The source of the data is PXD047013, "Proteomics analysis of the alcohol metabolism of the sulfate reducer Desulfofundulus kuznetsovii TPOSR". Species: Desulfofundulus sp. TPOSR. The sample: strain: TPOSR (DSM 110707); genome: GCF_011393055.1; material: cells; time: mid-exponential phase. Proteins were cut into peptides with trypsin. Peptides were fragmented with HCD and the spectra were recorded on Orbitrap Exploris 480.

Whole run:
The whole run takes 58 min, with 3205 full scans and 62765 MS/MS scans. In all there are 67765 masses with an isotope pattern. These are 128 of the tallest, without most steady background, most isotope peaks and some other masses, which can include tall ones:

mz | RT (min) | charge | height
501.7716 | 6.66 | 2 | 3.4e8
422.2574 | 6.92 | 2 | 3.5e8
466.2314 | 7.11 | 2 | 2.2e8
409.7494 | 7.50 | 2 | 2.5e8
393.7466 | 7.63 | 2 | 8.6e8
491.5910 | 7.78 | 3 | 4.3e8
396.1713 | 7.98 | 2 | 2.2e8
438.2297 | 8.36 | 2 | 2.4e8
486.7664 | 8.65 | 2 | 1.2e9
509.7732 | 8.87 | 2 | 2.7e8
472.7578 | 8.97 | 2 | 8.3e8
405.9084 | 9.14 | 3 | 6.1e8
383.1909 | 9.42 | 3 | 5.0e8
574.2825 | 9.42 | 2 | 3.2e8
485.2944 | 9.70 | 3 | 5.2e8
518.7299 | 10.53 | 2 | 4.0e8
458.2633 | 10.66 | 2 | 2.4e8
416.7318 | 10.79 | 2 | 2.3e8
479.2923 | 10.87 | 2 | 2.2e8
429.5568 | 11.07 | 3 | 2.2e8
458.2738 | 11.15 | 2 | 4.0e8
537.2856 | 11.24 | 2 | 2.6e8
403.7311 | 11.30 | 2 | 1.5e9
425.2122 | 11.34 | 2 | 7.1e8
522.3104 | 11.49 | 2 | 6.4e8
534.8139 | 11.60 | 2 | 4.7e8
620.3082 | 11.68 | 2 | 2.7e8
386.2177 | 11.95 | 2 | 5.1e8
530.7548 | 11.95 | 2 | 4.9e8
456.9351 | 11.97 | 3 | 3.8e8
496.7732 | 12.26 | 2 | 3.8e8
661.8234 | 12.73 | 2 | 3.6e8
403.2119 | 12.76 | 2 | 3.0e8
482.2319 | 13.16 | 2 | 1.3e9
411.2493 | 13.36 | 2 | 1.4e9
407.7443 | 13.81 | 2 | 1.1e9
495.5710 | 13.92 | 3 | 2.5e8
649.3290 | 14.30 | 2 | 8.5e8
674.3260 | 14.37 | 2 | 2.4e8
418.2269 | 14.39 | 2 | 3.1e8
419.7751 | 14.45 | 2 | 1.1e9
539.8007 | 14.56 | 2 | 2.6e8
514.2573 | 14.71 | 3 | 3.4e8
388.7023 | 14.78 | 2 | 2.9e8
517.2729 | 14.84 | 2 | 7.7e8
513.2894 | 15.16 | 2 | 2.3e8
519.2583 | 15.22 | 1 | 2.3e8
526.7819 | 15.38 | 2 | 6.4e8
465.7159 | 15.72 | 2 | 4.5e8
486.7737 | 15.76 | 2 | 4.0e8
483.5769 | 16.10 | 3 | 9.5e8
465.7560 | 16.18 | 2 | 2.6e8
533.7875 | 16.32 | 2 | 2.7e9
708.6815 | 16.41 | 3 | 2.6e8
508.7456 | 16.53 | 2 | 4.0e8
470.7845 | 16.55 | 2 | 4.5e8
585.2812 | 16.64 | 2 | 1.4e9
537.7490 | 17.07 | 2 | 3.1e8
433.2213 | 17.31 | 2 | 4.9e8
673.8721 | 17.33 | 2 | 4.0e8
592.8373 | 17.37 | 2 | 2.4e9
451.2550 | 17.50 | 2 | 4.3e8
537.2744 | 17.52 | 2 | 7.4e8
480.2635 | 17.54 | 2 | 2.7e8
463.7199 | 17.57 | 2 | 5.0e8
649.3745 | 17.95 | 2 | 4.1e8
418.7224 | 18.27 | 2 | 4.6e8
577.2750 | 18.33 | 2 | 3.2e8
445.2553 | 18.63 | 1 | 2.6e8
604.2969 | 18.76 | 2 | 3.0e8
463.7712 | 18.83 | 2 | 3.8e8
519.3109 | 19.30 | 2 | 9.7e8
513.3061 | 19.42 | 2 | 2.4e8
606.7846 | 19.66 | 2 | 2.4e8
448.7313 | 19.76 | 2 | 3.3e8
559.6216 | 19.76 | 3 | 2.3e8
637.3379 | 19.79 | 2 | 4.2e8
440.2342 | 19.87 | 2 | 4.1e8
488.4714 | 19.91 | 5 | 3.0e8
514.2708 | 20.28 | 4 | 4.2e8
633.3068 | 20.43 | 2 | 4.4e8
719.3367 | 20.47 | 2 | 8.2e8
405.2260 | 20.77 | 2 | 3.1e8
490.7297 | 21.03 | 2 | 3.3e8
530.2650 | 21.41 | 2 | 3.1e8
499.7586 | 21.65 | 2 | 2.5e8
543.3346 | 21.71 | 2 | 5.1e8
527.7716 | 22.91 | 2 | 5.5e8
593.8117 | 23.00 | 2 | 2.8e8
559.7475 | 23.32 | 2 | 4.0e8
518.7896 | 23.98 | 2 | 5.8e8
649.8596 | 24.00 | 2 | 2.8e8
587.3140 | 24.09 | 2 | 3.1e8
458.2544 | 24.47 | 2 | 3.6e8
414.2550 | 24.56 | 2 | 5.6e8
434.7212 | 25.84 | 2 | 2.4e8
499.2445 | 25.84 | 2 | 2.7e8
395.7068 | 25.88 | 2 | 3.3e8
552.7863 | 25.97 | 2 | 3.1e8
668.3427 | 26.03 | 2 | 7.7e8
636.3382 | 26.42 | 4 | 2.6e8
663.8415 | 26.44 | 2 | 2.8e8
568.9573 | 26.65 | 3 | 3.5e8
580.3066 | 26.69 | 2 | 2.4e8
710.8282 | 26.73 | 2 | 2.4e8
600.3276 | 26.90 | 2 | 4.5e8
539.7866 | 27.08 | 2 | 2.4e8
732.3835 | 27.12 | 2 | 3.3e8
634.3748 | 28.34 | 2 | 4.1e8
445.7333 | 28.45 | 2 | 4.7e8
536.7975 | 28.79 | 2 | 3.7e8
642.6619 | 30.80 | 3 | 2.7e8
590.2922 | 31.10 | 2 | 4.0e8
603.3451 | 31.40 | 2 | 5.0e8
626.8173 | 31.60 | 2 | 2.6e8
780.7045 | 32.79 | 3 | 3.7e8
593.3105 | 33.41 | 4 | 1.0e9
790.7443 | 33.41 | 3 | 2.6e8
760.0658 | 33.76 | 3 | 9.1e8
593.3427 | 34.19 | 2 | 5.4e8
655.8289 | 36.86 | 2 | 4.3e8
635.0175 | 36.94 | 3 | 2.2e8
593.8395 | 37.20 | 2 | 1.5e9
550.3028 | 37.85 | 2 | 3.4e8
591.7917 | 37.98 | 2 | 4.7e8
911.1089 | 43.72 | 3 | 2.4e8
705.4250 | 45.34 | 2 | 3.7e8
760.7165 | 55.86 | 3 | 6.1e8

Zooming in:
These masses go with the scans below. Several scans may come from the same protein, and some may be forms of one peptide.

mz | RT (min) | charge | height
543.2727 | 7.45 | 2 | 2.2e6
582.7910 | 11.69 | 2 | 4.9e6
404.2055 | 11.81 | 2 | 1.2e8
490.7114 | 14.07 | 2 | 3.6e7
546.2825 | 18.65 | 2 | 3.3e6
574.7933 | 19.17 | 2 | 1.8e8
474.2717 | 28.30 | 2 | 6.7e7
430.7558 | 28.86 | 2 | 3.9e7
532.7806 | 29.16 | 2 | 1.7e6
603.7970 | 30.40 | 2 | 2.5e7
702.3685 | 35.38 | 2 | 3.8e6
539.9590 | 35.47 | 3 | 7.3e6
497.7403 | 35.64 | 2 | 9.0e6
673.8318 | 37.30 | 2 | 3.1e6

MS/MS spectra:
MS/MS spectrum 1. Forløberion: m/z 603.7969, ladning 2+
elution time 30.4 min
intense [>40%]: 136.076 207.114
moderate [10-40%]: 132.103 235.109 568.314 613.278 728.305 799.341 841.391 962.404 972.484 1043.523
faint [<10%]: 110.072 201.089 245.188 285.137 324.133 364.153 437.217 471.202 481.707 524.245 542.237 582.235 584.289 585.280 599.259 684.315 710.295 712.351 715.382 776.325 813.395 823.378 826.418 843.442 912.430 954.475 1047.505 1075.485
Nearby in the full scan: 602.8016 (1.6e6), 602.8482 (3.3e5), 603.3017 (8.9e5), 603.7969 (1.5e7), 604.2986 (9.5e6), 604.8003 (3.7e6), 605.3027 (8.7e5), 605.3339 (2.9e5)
Top hit: YAEQFHADLL
Conf.: firm
Protein: NAD(P)-dependent iron-only hydrogenase catalytic subunit (SAMN02745219_02958, A0A1M6KRP4, Desulfofundulus thermosubterraneus)
Peak identities: 136.076 = Y immonium, 207.114 = a2, 235.109 = b2, 972.484 = y8, 962.404 = b8, 1043.523 = y9, 132.103 = y1, 568.314 = y5, 481.707 = b8^2+, 954.475 = y8-H2O, 715.382 = y6, 843.442 = y7, 471.202 = int. FHAD, 324.133 = int. HAD, 1075.485 = b9, 364.153 = b3, 542.237 = int. EQFH, 285.137 = int. FH, 826.418 = y7-NH3, 110.072 = H immonium, 437.217 = int. HADL, 245.188 = y2, 201.089 = int. AE

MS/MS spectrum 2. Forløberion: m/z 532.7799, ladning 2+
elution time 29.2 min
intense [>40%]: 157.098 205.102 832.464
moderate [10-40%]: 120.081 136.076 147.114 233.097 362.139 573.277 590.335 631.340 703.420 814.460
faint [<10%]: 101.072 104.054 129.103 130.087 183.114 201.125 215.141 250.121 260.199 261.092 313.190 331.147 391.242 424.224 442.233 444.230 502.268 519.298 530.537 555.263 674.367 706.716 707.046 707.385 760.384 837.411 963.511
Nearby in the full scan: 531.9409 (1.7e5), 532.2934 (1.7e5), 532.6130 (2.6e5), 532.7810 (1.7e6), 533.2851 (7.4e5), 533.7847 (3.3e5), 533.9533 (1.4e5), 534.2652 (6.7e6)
Top hit: TMELAQMIK
Conf.: firm
Protein: NAD(P)-dependent iron-only hydrogenase catalytic subunit (SAMN02745219_02958, A0A1M6KRP4, Desulfofundulus thermosubterraneus)
Peak identities: 205.102 = a2, 832.464 = y7, 703.420 = y6, 233.097 = b2, 590.335 = y5, 362.139 = b3, 147.114 = y1, 814.460 = y7-H2O, 391.242 = y3, 519.298 = y4, 129.103 = y1-H2O, 104.054 = M immonium, 444.230 = int. LAQM, 101.072 = Q immonium, 313.190 = int. LAQ, 260.199 = y2, 442.233 = int. ELAQ, 130.087 = y1-NH3, 331.147 = int. AQM, 261.092 = int. ME, 963.511 = y8, 502.268 = y4-NH3

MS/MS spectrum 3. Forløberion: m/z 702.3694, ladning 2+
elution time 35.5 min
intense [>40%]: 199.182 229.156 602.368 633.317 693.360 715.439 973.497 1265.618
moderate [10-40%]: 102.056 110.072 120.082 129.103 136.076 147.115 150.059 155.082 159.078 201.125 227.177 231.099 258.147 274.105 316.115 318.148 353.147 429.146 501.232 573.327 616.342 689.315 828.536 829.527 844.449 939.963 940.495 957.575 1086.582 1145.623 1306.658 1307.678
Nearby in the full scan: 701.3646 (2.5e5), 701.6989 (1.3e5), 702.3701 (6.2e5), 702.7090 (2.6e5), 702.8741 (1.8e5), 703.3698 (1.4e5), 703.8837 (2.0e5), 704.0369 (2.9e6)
Top hit: EEGMELLGRLEK
Conf.: firm
Protein: NAD(P)-dependent iron-only hydrogenase catalytic subunit (SAMN02745219_02958, A0A1M6KRP4, Desulfofundulus thermosubterraneus)
Peak identities: 715.439 = y6, 693.360 = precursor-H2O^2+, 602.368 = y5, 828.536 = y7, 957.575 = y8, 129.103 = y1-H2O, 102.056 = a1, 429.146 = b4-H2O, 231.099 = a2, 1145.623 = y10, 316.115 = b3, 258.147 = y2-H2O, 573.327 = y10^2+, 147.115 = y1

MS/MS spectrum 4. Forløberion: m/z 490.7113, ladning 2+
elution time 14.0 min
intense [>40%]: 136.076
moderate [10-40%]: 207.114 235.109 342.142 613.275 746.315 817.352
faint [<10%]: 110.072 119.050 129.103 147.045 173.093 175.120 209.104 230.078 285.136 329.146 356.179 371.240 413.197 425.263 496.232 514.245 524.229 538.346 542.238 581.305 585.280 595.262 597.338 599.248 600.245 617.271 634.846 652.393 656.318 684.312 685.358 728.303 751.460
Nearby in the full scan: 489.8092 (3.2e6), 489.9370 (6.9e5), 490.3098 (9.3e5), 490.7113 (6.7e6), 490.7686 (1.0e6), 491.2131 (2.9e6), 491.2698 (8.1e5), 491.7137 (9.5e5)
Relative to scan 1, the neutral mass is about 226.17 Da lighter. Recurring here: that scan's b2. Moved by the same mass: scan 1's y5 to 342.142 (y3 here), y7 to 617.271 (y5 here), y8 to 746.315 (y6 here), y9 to 817.352 (y7 here).
Top hit: YAEQFHAD
Conf.: firm
Protein: NAD(P)-dependent iron-only hydrogenase catalytic subunit (SAMN02745219_02958, A0A1M6KRP4, Desulfofundulus thermosubterraneus)
Peak identities: 136.076 = Y immonium, 207.114 = a2, 817.352 = y7, 746.315 = y6, 342.142 = y3, 235.109 = b2, 728.303 = y6-H2O, 110.072 = H immonium, 542.238 = int. EQFH, 617.271 = y5, 285.136 = int. FH, 600.245 = y5-NH3, 209.104 = int. HA, 329.146 = int. AEQ, 413.197 = int. QFH

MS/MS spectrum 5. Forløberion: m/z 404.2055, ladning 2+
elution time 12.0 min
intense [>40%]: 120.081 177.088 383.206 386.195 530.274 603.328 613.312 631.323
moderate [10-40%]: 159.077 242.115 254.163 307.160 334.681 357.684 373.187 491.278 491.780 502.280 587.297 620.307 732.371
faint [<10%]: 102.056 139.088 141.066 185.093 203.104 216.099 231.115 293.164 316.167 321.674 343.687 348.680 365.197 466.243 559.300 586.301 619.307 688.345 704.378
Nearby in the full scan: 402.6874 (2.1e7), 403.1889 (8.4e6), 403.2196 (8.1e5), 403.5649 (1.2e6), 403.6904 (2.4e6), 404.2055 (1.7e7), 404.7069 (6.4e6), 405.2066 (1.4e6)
Top hit: RPEFTTG
Conf.: good
Protein: NAD(P)-dependent iron-only hydrogenase catalytic subunit (SAMN02745219_02958, A0A1M6KRP4, Desulfofundulus thermosubterraneus)
Peak identities: 613.312 = b5-H2O, 631.323 = b5, 177.088 = y2, 530.274 = b4, 383.206 = b3, 603.328 = a5, 120.081 = F immonium, 159.077 = y2-H2O, 357.684 = b6-H2O^2+, 502.280 = a4, 254.163 = b2, 307.160 = b5-H2O^2+, 732.371 = b6, 185.093 = int. TT-H2O, 704.378 = a6, 102.056 = E immonium, 365.197 = b3-H2O, 316.167 = b5^2+, 203.104 = int. TT

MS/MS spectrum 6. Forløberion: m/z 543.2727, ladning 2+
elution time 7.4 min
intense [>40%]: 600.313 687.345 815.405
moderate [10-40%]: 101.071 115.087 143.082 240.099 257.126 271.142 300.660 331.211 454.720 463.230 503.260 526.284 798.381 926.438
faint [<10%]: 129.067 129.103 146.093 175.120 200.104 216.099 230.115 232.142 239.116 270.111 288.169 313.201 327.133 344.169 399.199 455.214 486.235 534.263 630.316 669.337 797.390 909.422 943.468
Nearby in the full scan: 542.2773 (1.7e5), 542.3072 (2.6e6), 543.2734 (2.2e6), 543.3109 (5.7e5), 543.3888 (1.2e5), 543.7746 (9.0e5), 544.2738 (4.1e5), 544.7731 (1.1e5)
Top hit: AAQQSPGDVGR
Conf.: firm
Protein: NAD(P)-dependent iron-only hydrogenase catalytic subunit (SAMN02745219_02958, A0A1M6KRP4, Desulfofundulus thermosubterraneus)
Peak identities: 600.313 = y6, 687.345 = y7, 815.405 = y8, 101.071 = Q immonium, 331.211 = y3, 463.230 = y9-H2O^2+, 143.082 = b2, 271.142 = b3, 798.381 = y8-NH3, 115.087 = a2, 300.660 = y6^2+, 503.260 = y5, 926.438 = y9-NH3, 257.126 = int. QQ, 486.235 = b5, 797.390 = y8-H2O, 232.142 = y2, 943.468 = y9, 399.199 = b4, 200.104 = int. AQ, 313.201 = y3-H2O, 175.120 = y1, 534.263 = precursor-H2O^2+, 216.099 = int. QS, 270.111 = int. PGD, 669.337 = y7-H2O

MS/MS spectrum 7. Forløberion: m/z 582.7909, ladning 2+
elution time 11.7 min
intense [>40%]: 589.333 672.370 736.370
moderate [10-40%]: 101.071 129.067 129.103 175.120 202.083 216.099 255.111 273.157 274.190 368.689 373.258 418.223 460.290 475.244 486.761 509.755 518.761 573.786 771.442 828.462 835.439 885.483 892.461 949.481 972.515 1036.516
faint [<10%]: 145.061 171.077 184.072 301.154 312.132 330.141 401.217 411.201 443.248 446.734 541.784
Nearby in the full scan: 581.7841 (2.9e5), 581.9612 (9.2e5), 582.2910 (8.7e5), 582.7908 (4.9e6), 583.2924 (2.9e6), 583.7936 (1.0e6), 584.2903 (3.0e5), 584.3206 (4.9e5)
Top hit: GASGGVM[+15.9949]ESVVR
Conf.: firm
Protein: NAD(P)-dependent iron-only hydrogenase catalytic subunit (SAMN02745219_02958, A0A1M6KRP4, Desulfofundulus thermosubterraneus)
Peak identities: 736.370 = y6, 589.333 = y5, 672.370 = y6-CH4SO, 460.290 = y4, 949.481 = y9, 892.461 = y8, 175.120 = y1, 129.067 = b2, 101.071 = a2, 1036.516 = y10, 885.483 = y9-CH4SO, 828.462 = y8-CH4SO, 368.689 = y6^2+, 518.761 = y10^2+, 972.515 = y10-CH4SO, 835.439 = y7, 475.244 = y9^2+, 202.083 = int. SGG, 509.755 = y10-H2O^2+, 418.223 = y7^2+, 274.190 = y2, 486.761 = y10-CH4SO^2+, 573.786 = precursor-H2O^2+, 216.099 = b3, 771.442 = y7-CH4SO, 255.111 = b4-H2O, 373.258 = y3, 301.154 = int. SGGV, 411.201 = b6-H2O, 446.734 = y8^2+, 330.141 = b5, 145.061 = int. SG, 312.132 = b5-H2O, 443.248 = y9-CH4SO^2+, 184.072 = int. SGG-H2O

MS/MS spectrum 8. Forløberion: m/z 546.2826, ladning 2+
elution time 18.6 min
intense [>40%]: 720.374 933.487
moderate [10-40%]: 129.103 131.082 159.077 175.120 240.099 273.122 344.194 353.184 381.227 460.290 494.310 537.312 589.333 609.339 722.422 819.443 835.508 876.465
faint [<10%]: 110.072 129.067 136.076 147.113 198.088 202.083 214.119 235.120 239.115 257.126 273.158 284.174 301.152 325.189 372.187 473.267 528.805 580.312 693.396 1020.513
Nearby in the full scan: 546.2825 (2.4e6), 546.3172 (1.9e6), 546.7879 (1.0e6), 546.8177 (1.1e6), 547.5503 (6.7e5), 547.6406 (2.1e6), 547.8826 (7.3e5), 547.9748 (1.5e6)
Compared with scan 7, the neutral mass is about 73.02 Da lighter. Shared peaks include that scan's y1, y4 and y5. Shifted by that mass: scan 7's y8 to 819.443 (y7 here), y9 to 876.465 (y8 here).
Top hit: ASGGVMESVVR
Conf.: firm
Protein: NAD(P)-dependent iron-only hydrogenase catalytic subunit (SAMN02745219_02958, A0A1M6KRP4, Desulfofundulus thermosubterraneus)
Peak identities: 720.374 = y6, 933.487 = y9, 589.333 = y5, 460.290 = y4, 819.443 = y7, 876.465 = y8, 159.077 = b2, 344.194 = a5, 131.082 = a2, 273.122 = b4, 175.120 = y1, 198.088 = b3-H2O, 202.083 = int. SGG, 301.152 = int. SGGV, 372.187 = b5, 1020.513 = y10, 214.119 = int. GGV

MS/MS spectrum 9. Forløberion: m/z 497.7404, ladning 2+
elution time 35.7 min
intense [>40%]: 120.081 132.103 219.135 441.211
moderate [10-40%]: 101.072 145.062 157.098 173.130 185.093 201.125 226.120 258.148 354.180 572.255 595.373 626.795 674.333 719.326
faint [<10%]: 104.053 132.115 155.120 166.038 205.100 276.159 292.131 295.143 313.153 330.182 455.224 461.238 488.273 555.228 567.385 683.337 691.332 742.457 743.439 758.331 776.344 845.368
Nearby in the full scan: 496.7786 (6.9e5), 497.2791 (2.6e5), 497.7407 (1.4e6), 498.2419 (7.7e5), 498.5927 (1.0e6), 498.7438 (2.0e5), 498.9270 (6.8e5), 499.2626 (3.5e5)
Top hit: SPQQMFGSL
Conf.: firm
Protein: NAD(P)-dependent iron-only hydrogenase catalytic subunit (SAMN02745219_02958, A0A1M6KRP4, Desulfofundulus thermosubterraneus)
Peak identities: 132.103 = y1, 120.081 = F immonium, 219.135 = y2, 441.211 = b4, 572.255 = b5, 354.180 = int. PQQ, 258.148 = y3-H2O, 226.120 = int. PQ, 101.072 = Q immonium, 201.125 = y2-H2O, 145.062 = int. GS, 157.098 = a2, 719.326 = b6, 185.093 = b2, 758.331 = b7-H2O, 776.344 = b7, 313.153 = b3, 276.159 = y3, 555.228 = b5-NH3, 292.131 = int. FGS, 295.143 = b3-H2O, 104.053 = M immonium, 845.368 = b8-H2O, 691.332 = a6, 205.100 = int. FG

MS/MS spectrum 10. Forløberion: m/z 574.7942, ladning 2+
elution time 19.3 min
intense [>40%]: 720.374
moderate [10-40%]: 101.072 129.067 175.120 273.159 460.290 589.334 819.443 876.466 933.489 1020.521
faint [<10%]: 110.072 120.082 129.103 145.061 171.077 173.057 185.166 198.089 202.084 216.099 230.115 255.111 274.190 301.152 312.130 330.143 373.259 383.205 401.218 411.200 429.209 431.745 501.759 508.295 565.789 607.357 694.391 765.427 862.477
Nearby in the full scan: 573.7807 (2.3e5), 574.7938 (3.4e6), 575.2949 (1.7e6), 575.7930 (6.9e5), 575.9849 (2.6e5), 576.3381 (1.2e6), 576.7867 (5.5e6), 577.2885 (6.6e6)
Against scan 7, this peptide measures about 15.99 Da lighter. Recurring here: scan 7's b2, b3, b5, y1, y2, y3, y4 and y5. Moved by the same mass: scan 7's y6 to 720.374, y7 to 819.443, y8 to 876.466, y9 to 933.489, y10 to 1020.521.
Top hit: GASGGVMESVVR
Conf.: firm
Protein: NAD(P)-dependent iron-only hydrogenase catalytic subunit (SAMN02745219_02958, A0A1M6KRP4, Desulfofundulus thermosubterraneus)
Peak identities: 720.374 = y6, 933.489 = y9, 589.334 = y5, 876.466 = y8, 819.443 = y7, 1020.521 = y10, 460.290 = y4, 101.072 = a2, 129.067 = b2, 175.120 = y1, 202.084 = int. SGG, 565.789 = precursor-H2O^2+, 411.200 = b6-H2O, 401.218 = y7-H2O^2+, 216.099 = b3, 255.111 = b4-H2O, 301.152 = int. SGGV, 330.143 = b5, 312.130 = b5-H2O, 274.190 = y2, 145.061 = int. SG, 429.209 = b6, 373.259 = y3, 198.089 = b3-H2O, 501.759 = y10-H2O^2+

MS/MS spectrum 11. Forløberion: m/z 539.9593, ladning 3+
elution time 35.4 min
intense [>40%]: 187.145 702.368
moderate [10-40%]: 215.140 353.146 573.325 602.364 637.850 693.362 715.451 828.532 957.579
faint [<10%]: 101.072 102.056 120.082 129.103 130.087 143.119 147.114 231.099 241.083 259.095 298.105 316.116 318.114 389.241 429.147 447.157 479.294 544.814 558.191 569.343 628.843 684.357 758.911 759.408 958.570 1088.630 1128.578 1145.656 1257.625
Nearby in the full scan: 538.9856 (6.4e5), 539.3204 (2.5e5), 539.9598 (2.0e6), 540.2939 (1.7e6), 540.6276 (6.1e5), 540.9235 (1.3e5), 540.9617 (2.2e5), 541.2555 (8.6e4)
Against scan 3, the neutral mass is about 214.13 Da heavier. Shared peaks include that scan's y1, y5, y6, y7, y8 and y10^2+.
Top hit: TIEEGMELLGRLEK
Conf.: firm
Protein: NAD(P)-dependent iron-only hydrogenase catalytic subunit (SAMN02745219_02958, A0A1M6KRP4, Desulfofundulus thermosubterraneus)
Peak identities: 187.145 = a2, 702.368 = y12^2+, 602.364 = y5, 693.362 = y12-H2O^2+, 715.451 = y6, 215.140 = b2, 573.325 = y10^2+, 828.532 = y7, 637.850 = y11^2+, 957.579 = y8, 147.114 = y1, 241.083 = int. EE-H2O, 231.099 = int. EE-CO, 316.116 = int. EEG, 318.114 = int. EGM, 759.408 = y13^2+ 13C, 628.843 = y11-H2O^2+, 102.056 = E immonium, 298.105 = int. EEG-H2O, 259.095 = int. EE, 479.294 = y8^2+, 129.103 = y1-H2O, 447.157 = int. EEGM, 130.087 = y1-NH3, 1088.630 = y9, 758.911 = y13^2+, 544.814 = y9^2+, 389.241 = y3

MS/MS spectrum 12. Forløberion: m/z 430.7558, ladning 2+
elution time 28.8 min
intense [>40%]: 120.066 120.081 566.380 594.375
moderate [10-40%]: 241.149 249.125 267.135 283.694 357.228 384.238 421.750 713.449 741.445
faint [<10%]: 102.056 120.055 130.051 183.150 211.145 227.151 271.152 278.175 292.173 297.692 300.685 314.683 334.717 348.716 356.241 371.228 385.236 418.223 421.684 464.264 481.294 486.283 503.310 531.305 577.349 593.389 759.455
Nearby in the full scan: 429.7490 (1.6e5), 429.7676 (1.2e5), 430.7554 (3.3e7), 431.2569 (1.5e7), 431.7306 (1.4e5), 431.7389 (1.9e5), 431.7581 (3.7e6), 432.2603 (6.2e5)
Top hit: GGRLPLFT
Conf.: firm
Protein: NAD(P)-dependent iron-only hydrogenase catalytic subunit (SAMN02745219_02958, A0A1M6KRP4, Desulfofundulus thermosubterraneus)
Peak identities: 594.375 = b6, 120.081 = F immonium, 566.380 = a6, 120.066 = y1, 741.445 = b7, 713.449 = a7, 267.135 = y2, 241.149 = b5^2+, 249.125 = y2-H2O, 421.750 = precursor-H2O^2+, 384.238 = b4, 102.056 = y1-H2O, 271.152 = b3, 297.692 = b6^2+, 183.150 = int. LP-CO, 481.294 = b5, 211.145 = int. LP, 371.228 = b7^2+, 356.241 = a4, 464.264 = b5-NH3, 577.349 = b6-NH3

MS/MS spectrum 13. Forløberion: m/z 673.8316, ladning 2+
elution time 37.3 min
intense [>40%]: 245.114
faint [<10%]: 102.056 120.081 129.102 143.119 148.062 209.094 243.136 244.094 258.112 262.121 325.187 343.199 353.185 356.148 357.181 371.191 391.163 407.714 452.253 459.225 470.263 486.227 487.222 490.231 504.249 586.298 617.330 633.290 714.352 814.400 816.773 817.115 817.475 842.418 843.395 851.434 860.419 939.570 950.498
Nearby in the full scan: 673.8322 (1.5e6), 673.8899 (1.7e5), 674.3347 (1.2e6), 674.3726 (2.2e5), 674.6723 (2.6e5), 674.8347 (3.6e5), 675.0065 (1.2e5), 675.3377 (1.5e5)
Top hit: EAGIVFNELEPE
Conf.: firm
Protein: NAD(P)-dependent iron-only hydrogenase catalytic subunit (SAMN02745219_02958, A0A1M6KRP4, Desulfofundulus thermosubterraneus)
Peak identities: 245.114 = y2, 452.253 = b5-H2O, 148.062 = y1, 391.163 = int. FNE, 102.056 = a1, 504.249 = int. FNEL, 353.185 = b4-H2O, 258.112 = b3, 860.419 = b8, 843.395 = b8-NH3, 343.199 = a4, 470.263 = b5, 120.081 = F immonium, 371.191 = b4, 244.094 = int. NE, 617.330 = b6, 842.418 = b8-H2O, 357.181 = int. NEL, 243.136 = int. EL, 490.231 = int. VFNE, 714.352 = b7-NH3, 262.121 = int. FN, 356.148 = y3-H2O

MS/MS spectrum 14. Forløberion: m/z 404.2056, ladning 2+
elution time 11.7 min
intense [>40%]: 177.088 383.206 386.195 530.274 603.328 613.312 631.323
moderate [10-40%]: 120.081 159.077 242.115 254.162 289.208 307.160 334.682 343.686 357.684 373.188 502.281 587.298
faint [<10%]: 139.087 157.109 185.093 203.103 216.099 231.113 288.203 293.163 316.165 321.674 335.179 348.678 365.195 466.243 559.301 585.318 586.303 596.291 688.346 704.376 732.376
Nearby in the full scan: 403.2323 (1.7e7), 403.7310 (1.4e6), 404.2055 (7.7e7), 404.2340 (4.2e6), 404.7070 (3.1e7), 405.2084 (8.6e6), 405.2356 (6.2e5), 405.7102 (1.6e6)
The same precursor as scan 5 and at about the same time. Shared peaks include scan 5's b2, b3, b4, b5, b5^2+, b6 and y2.
Top hit: RPEFTTG
Conf.: good
Protein: NAD(P)-dependent iron-only hydrogenase catalytic subunit (SAMN02745219_02958, A0A1M6KRP4, Desulfofundulus thermosubterraneus)
Peak identities: 613.312 = b5-H2O, 631.323 = b5, 177.088 = y2, 530.274 = b4, 383.206 = b3, 603.328 = a5, 120.081 = F immonium, 357.684 = b6-H2O^2+, 254.162 = b2, 502.281 = a4, 307.160 = b5-H2O^2+, 159.077 = y2-H2O, 185.093 = int. TT-H2O, 732.376 = b6, 704.376 = a6, 203.103 = int. TT, 365.195 = b3-H2O, 316.165 = b5^2+

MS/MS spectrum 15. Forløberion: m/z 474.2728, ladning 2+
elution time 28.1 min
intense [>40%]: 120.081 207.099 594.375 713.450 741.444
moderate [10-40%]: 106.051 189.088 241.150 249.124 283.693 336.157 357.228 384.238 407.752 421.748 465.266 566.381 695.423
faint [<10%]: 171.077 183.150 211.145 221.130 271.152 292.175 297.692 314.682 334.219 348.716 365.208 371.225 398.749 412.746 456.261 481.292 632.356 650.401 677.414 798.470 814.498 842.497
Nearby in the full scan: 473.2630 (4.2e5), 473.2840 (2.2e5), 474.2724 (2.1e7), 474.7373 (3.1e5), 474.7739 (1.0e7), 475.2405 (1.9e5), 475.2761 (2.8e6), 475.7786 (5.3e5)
Compared with scan 12, this peptide measures about 87.03 Da heavier. Recurring here: scan 12's b3, b4, b5, b5^2+, b6, b6^2+, b7 and b7^2+. Moved by the same mass: that scan's y1 to 207.099 (y2 here).
Top hit: GGRLPLFTS
Conf.: firm
Protein: NAD(P)-dependent iron-only hydrogenase catalytic subunit (SAMN02745219_02958, A0A1M6KRP4, Desulfofundulus thermosubterraneus)
Peak identities: 741.444 = b7, 594.375 = b6, 120.081 = F immonium, 713.450 = a7, 207.099 = y2, 566.381 = a6, 465.266 = precursor-H2O^2+, 189.088 = y2-H2O, 106.051 = y1, 336.157 = y3-H2O, 249.124 = int. FT, 384.238 = b4, 421.748 = b8^2+, 241.150 = b5^2+, 271.152 = b3, 371.225 = b7^2+, 221.130 = int. FT-CO, 842.497 = b8, 183.150 = int. LP-CO, 211.145 = int. LP, 814.498 = a8, 297.692 = b6^2+, 412.746 = b8-H2O^2+, 481.292 = b5

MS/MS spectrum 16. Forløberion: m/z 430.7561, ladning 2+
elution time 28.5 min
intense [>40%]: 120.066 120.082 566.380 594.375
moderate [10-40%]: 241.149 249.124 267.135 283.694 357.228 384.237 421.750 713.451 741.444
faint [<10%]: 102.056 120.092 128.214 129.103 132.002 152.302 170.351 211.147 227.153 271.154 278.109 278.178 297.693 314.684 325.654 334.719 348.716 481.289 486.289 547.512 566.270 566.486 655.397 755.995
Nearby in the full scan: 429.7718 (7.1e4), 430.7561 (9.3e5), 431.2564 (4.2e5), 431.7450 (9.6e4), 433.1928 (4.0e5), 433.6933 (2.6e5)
Same precursor as scan 12 and at about the same time. Recurring here: scan 12's b4, b5, b5^2+, b6, b6^2+, b7, y1 and y2.
Top hit: GGRLPLFT
Conf.: firm
Protein: NAD(P)-dependent iron-only hydrogenase catalytic subunit (SAMN02745219_02958, A0A1M6KRP4, Desulfofundulus thermosubterraneus)
Peak identities: 120.082 = F immonium, 594.375 = b6, 566.380 = a6, 120.066 = y1, 741.444 = b7, 713.451 = a7, 241.149 = b5^2+, 249.124 = y2-H2O, 267.135 = y2, 421.750 = precursor-H2O^2+, 384.237 = b4, 102.056 = y1-H2O, 271.154 = b3, 481.289 = b5, 297.693 = b6^2+, 211.147 = int. LP

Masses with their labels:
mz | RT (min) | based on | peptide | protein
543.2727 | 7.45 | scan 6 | AAQQSPGDVGR | NAD(P)-dependent iron-only hydrogenase catalytic subunit (A0A1M6KRP4)
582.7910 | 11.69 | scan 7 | GASGGVM[+15.9949]ESVVR | NAD(P)-dependent iron-only hydrogenase catalytic subunit (A0A1M6KRP4)
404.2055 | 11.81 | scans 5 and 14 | RPEFTTG | NAD(P)-dependent iron-only hydrogenase catalytic subunit (A0A1M6KRP4)
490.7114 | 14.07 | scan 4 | YAEQFHAD | NAD(P)-dependent iron-only hydrogenase catalytic subunit (A0A1M6KRP4)
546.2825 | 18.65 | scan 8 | ASGGVMESVVR | NAD(P)-dependent iron-only hydrogenase catalytic subunit (A0A1M6KRP4)
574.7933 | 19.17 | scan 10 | GASGGVMESVVR | NAD(P)-dependent iron-only hydrogenase catalytic subunit (A0A1M6KRP4)
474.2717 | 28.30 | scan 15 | GGRLPLFTS | NAD(P)-dependent iron-only hydrogenase catalytic subunit (A0A1M6KRP4)
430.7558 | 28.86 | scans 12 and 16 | GGRLPLFT | NAD(P)-dependent iron-only hydrogenase catalytic subunit (A0A1M6KRP4)
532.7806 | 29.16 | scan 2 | TMELAQMIK | NAD(P)-dependent iron-only hydrogenase catalytic subunit (A0A1M6KRP4)
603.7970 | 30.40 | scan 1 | YAEQFHADLL | NAD(P)-dependent iron-only hydrogenase catalytic subunit (A0A1M6KRP4)
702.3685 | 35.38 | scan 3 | EEGMELLGRLEK | NAD(P)-dependent iron-only hydrogenase catalytic subunit (A0A1M6KRP4)
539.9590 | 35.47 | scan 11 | TIEEGMELLGRLEK | NAD(P)-dependent iron-only hydrogenase catalytic subunit (A0A1M6KRP4)
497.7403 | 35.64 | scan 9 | SPQQMFGSL | NAD(P)-dependent iron-only hydrogenase catalytic subunit (A0A1M6KRP4)
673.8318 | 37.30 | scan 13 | EAGIVFNELEPE | NAD(P)-dependent iron-only hydrogenase catalytic subunit (A0A1M6KRP4)

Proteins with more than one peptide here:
- Scans 1, 2, 3, 4, 5, 6, 7, 8, 9, 10, 11, 12, 13, 14, 15 and 16: 13 peptides of NAD(P)-dependent iron-only hydrogenase catalytic subunit (SAMN02745219_02958, A0A1M6KRP4, Desulfofundulus thermosubterraneus). These scans cover residues 280-302, 310-319, 327-335, 368-374, 385-405, 422-433 and 436-446 of its 678 residues.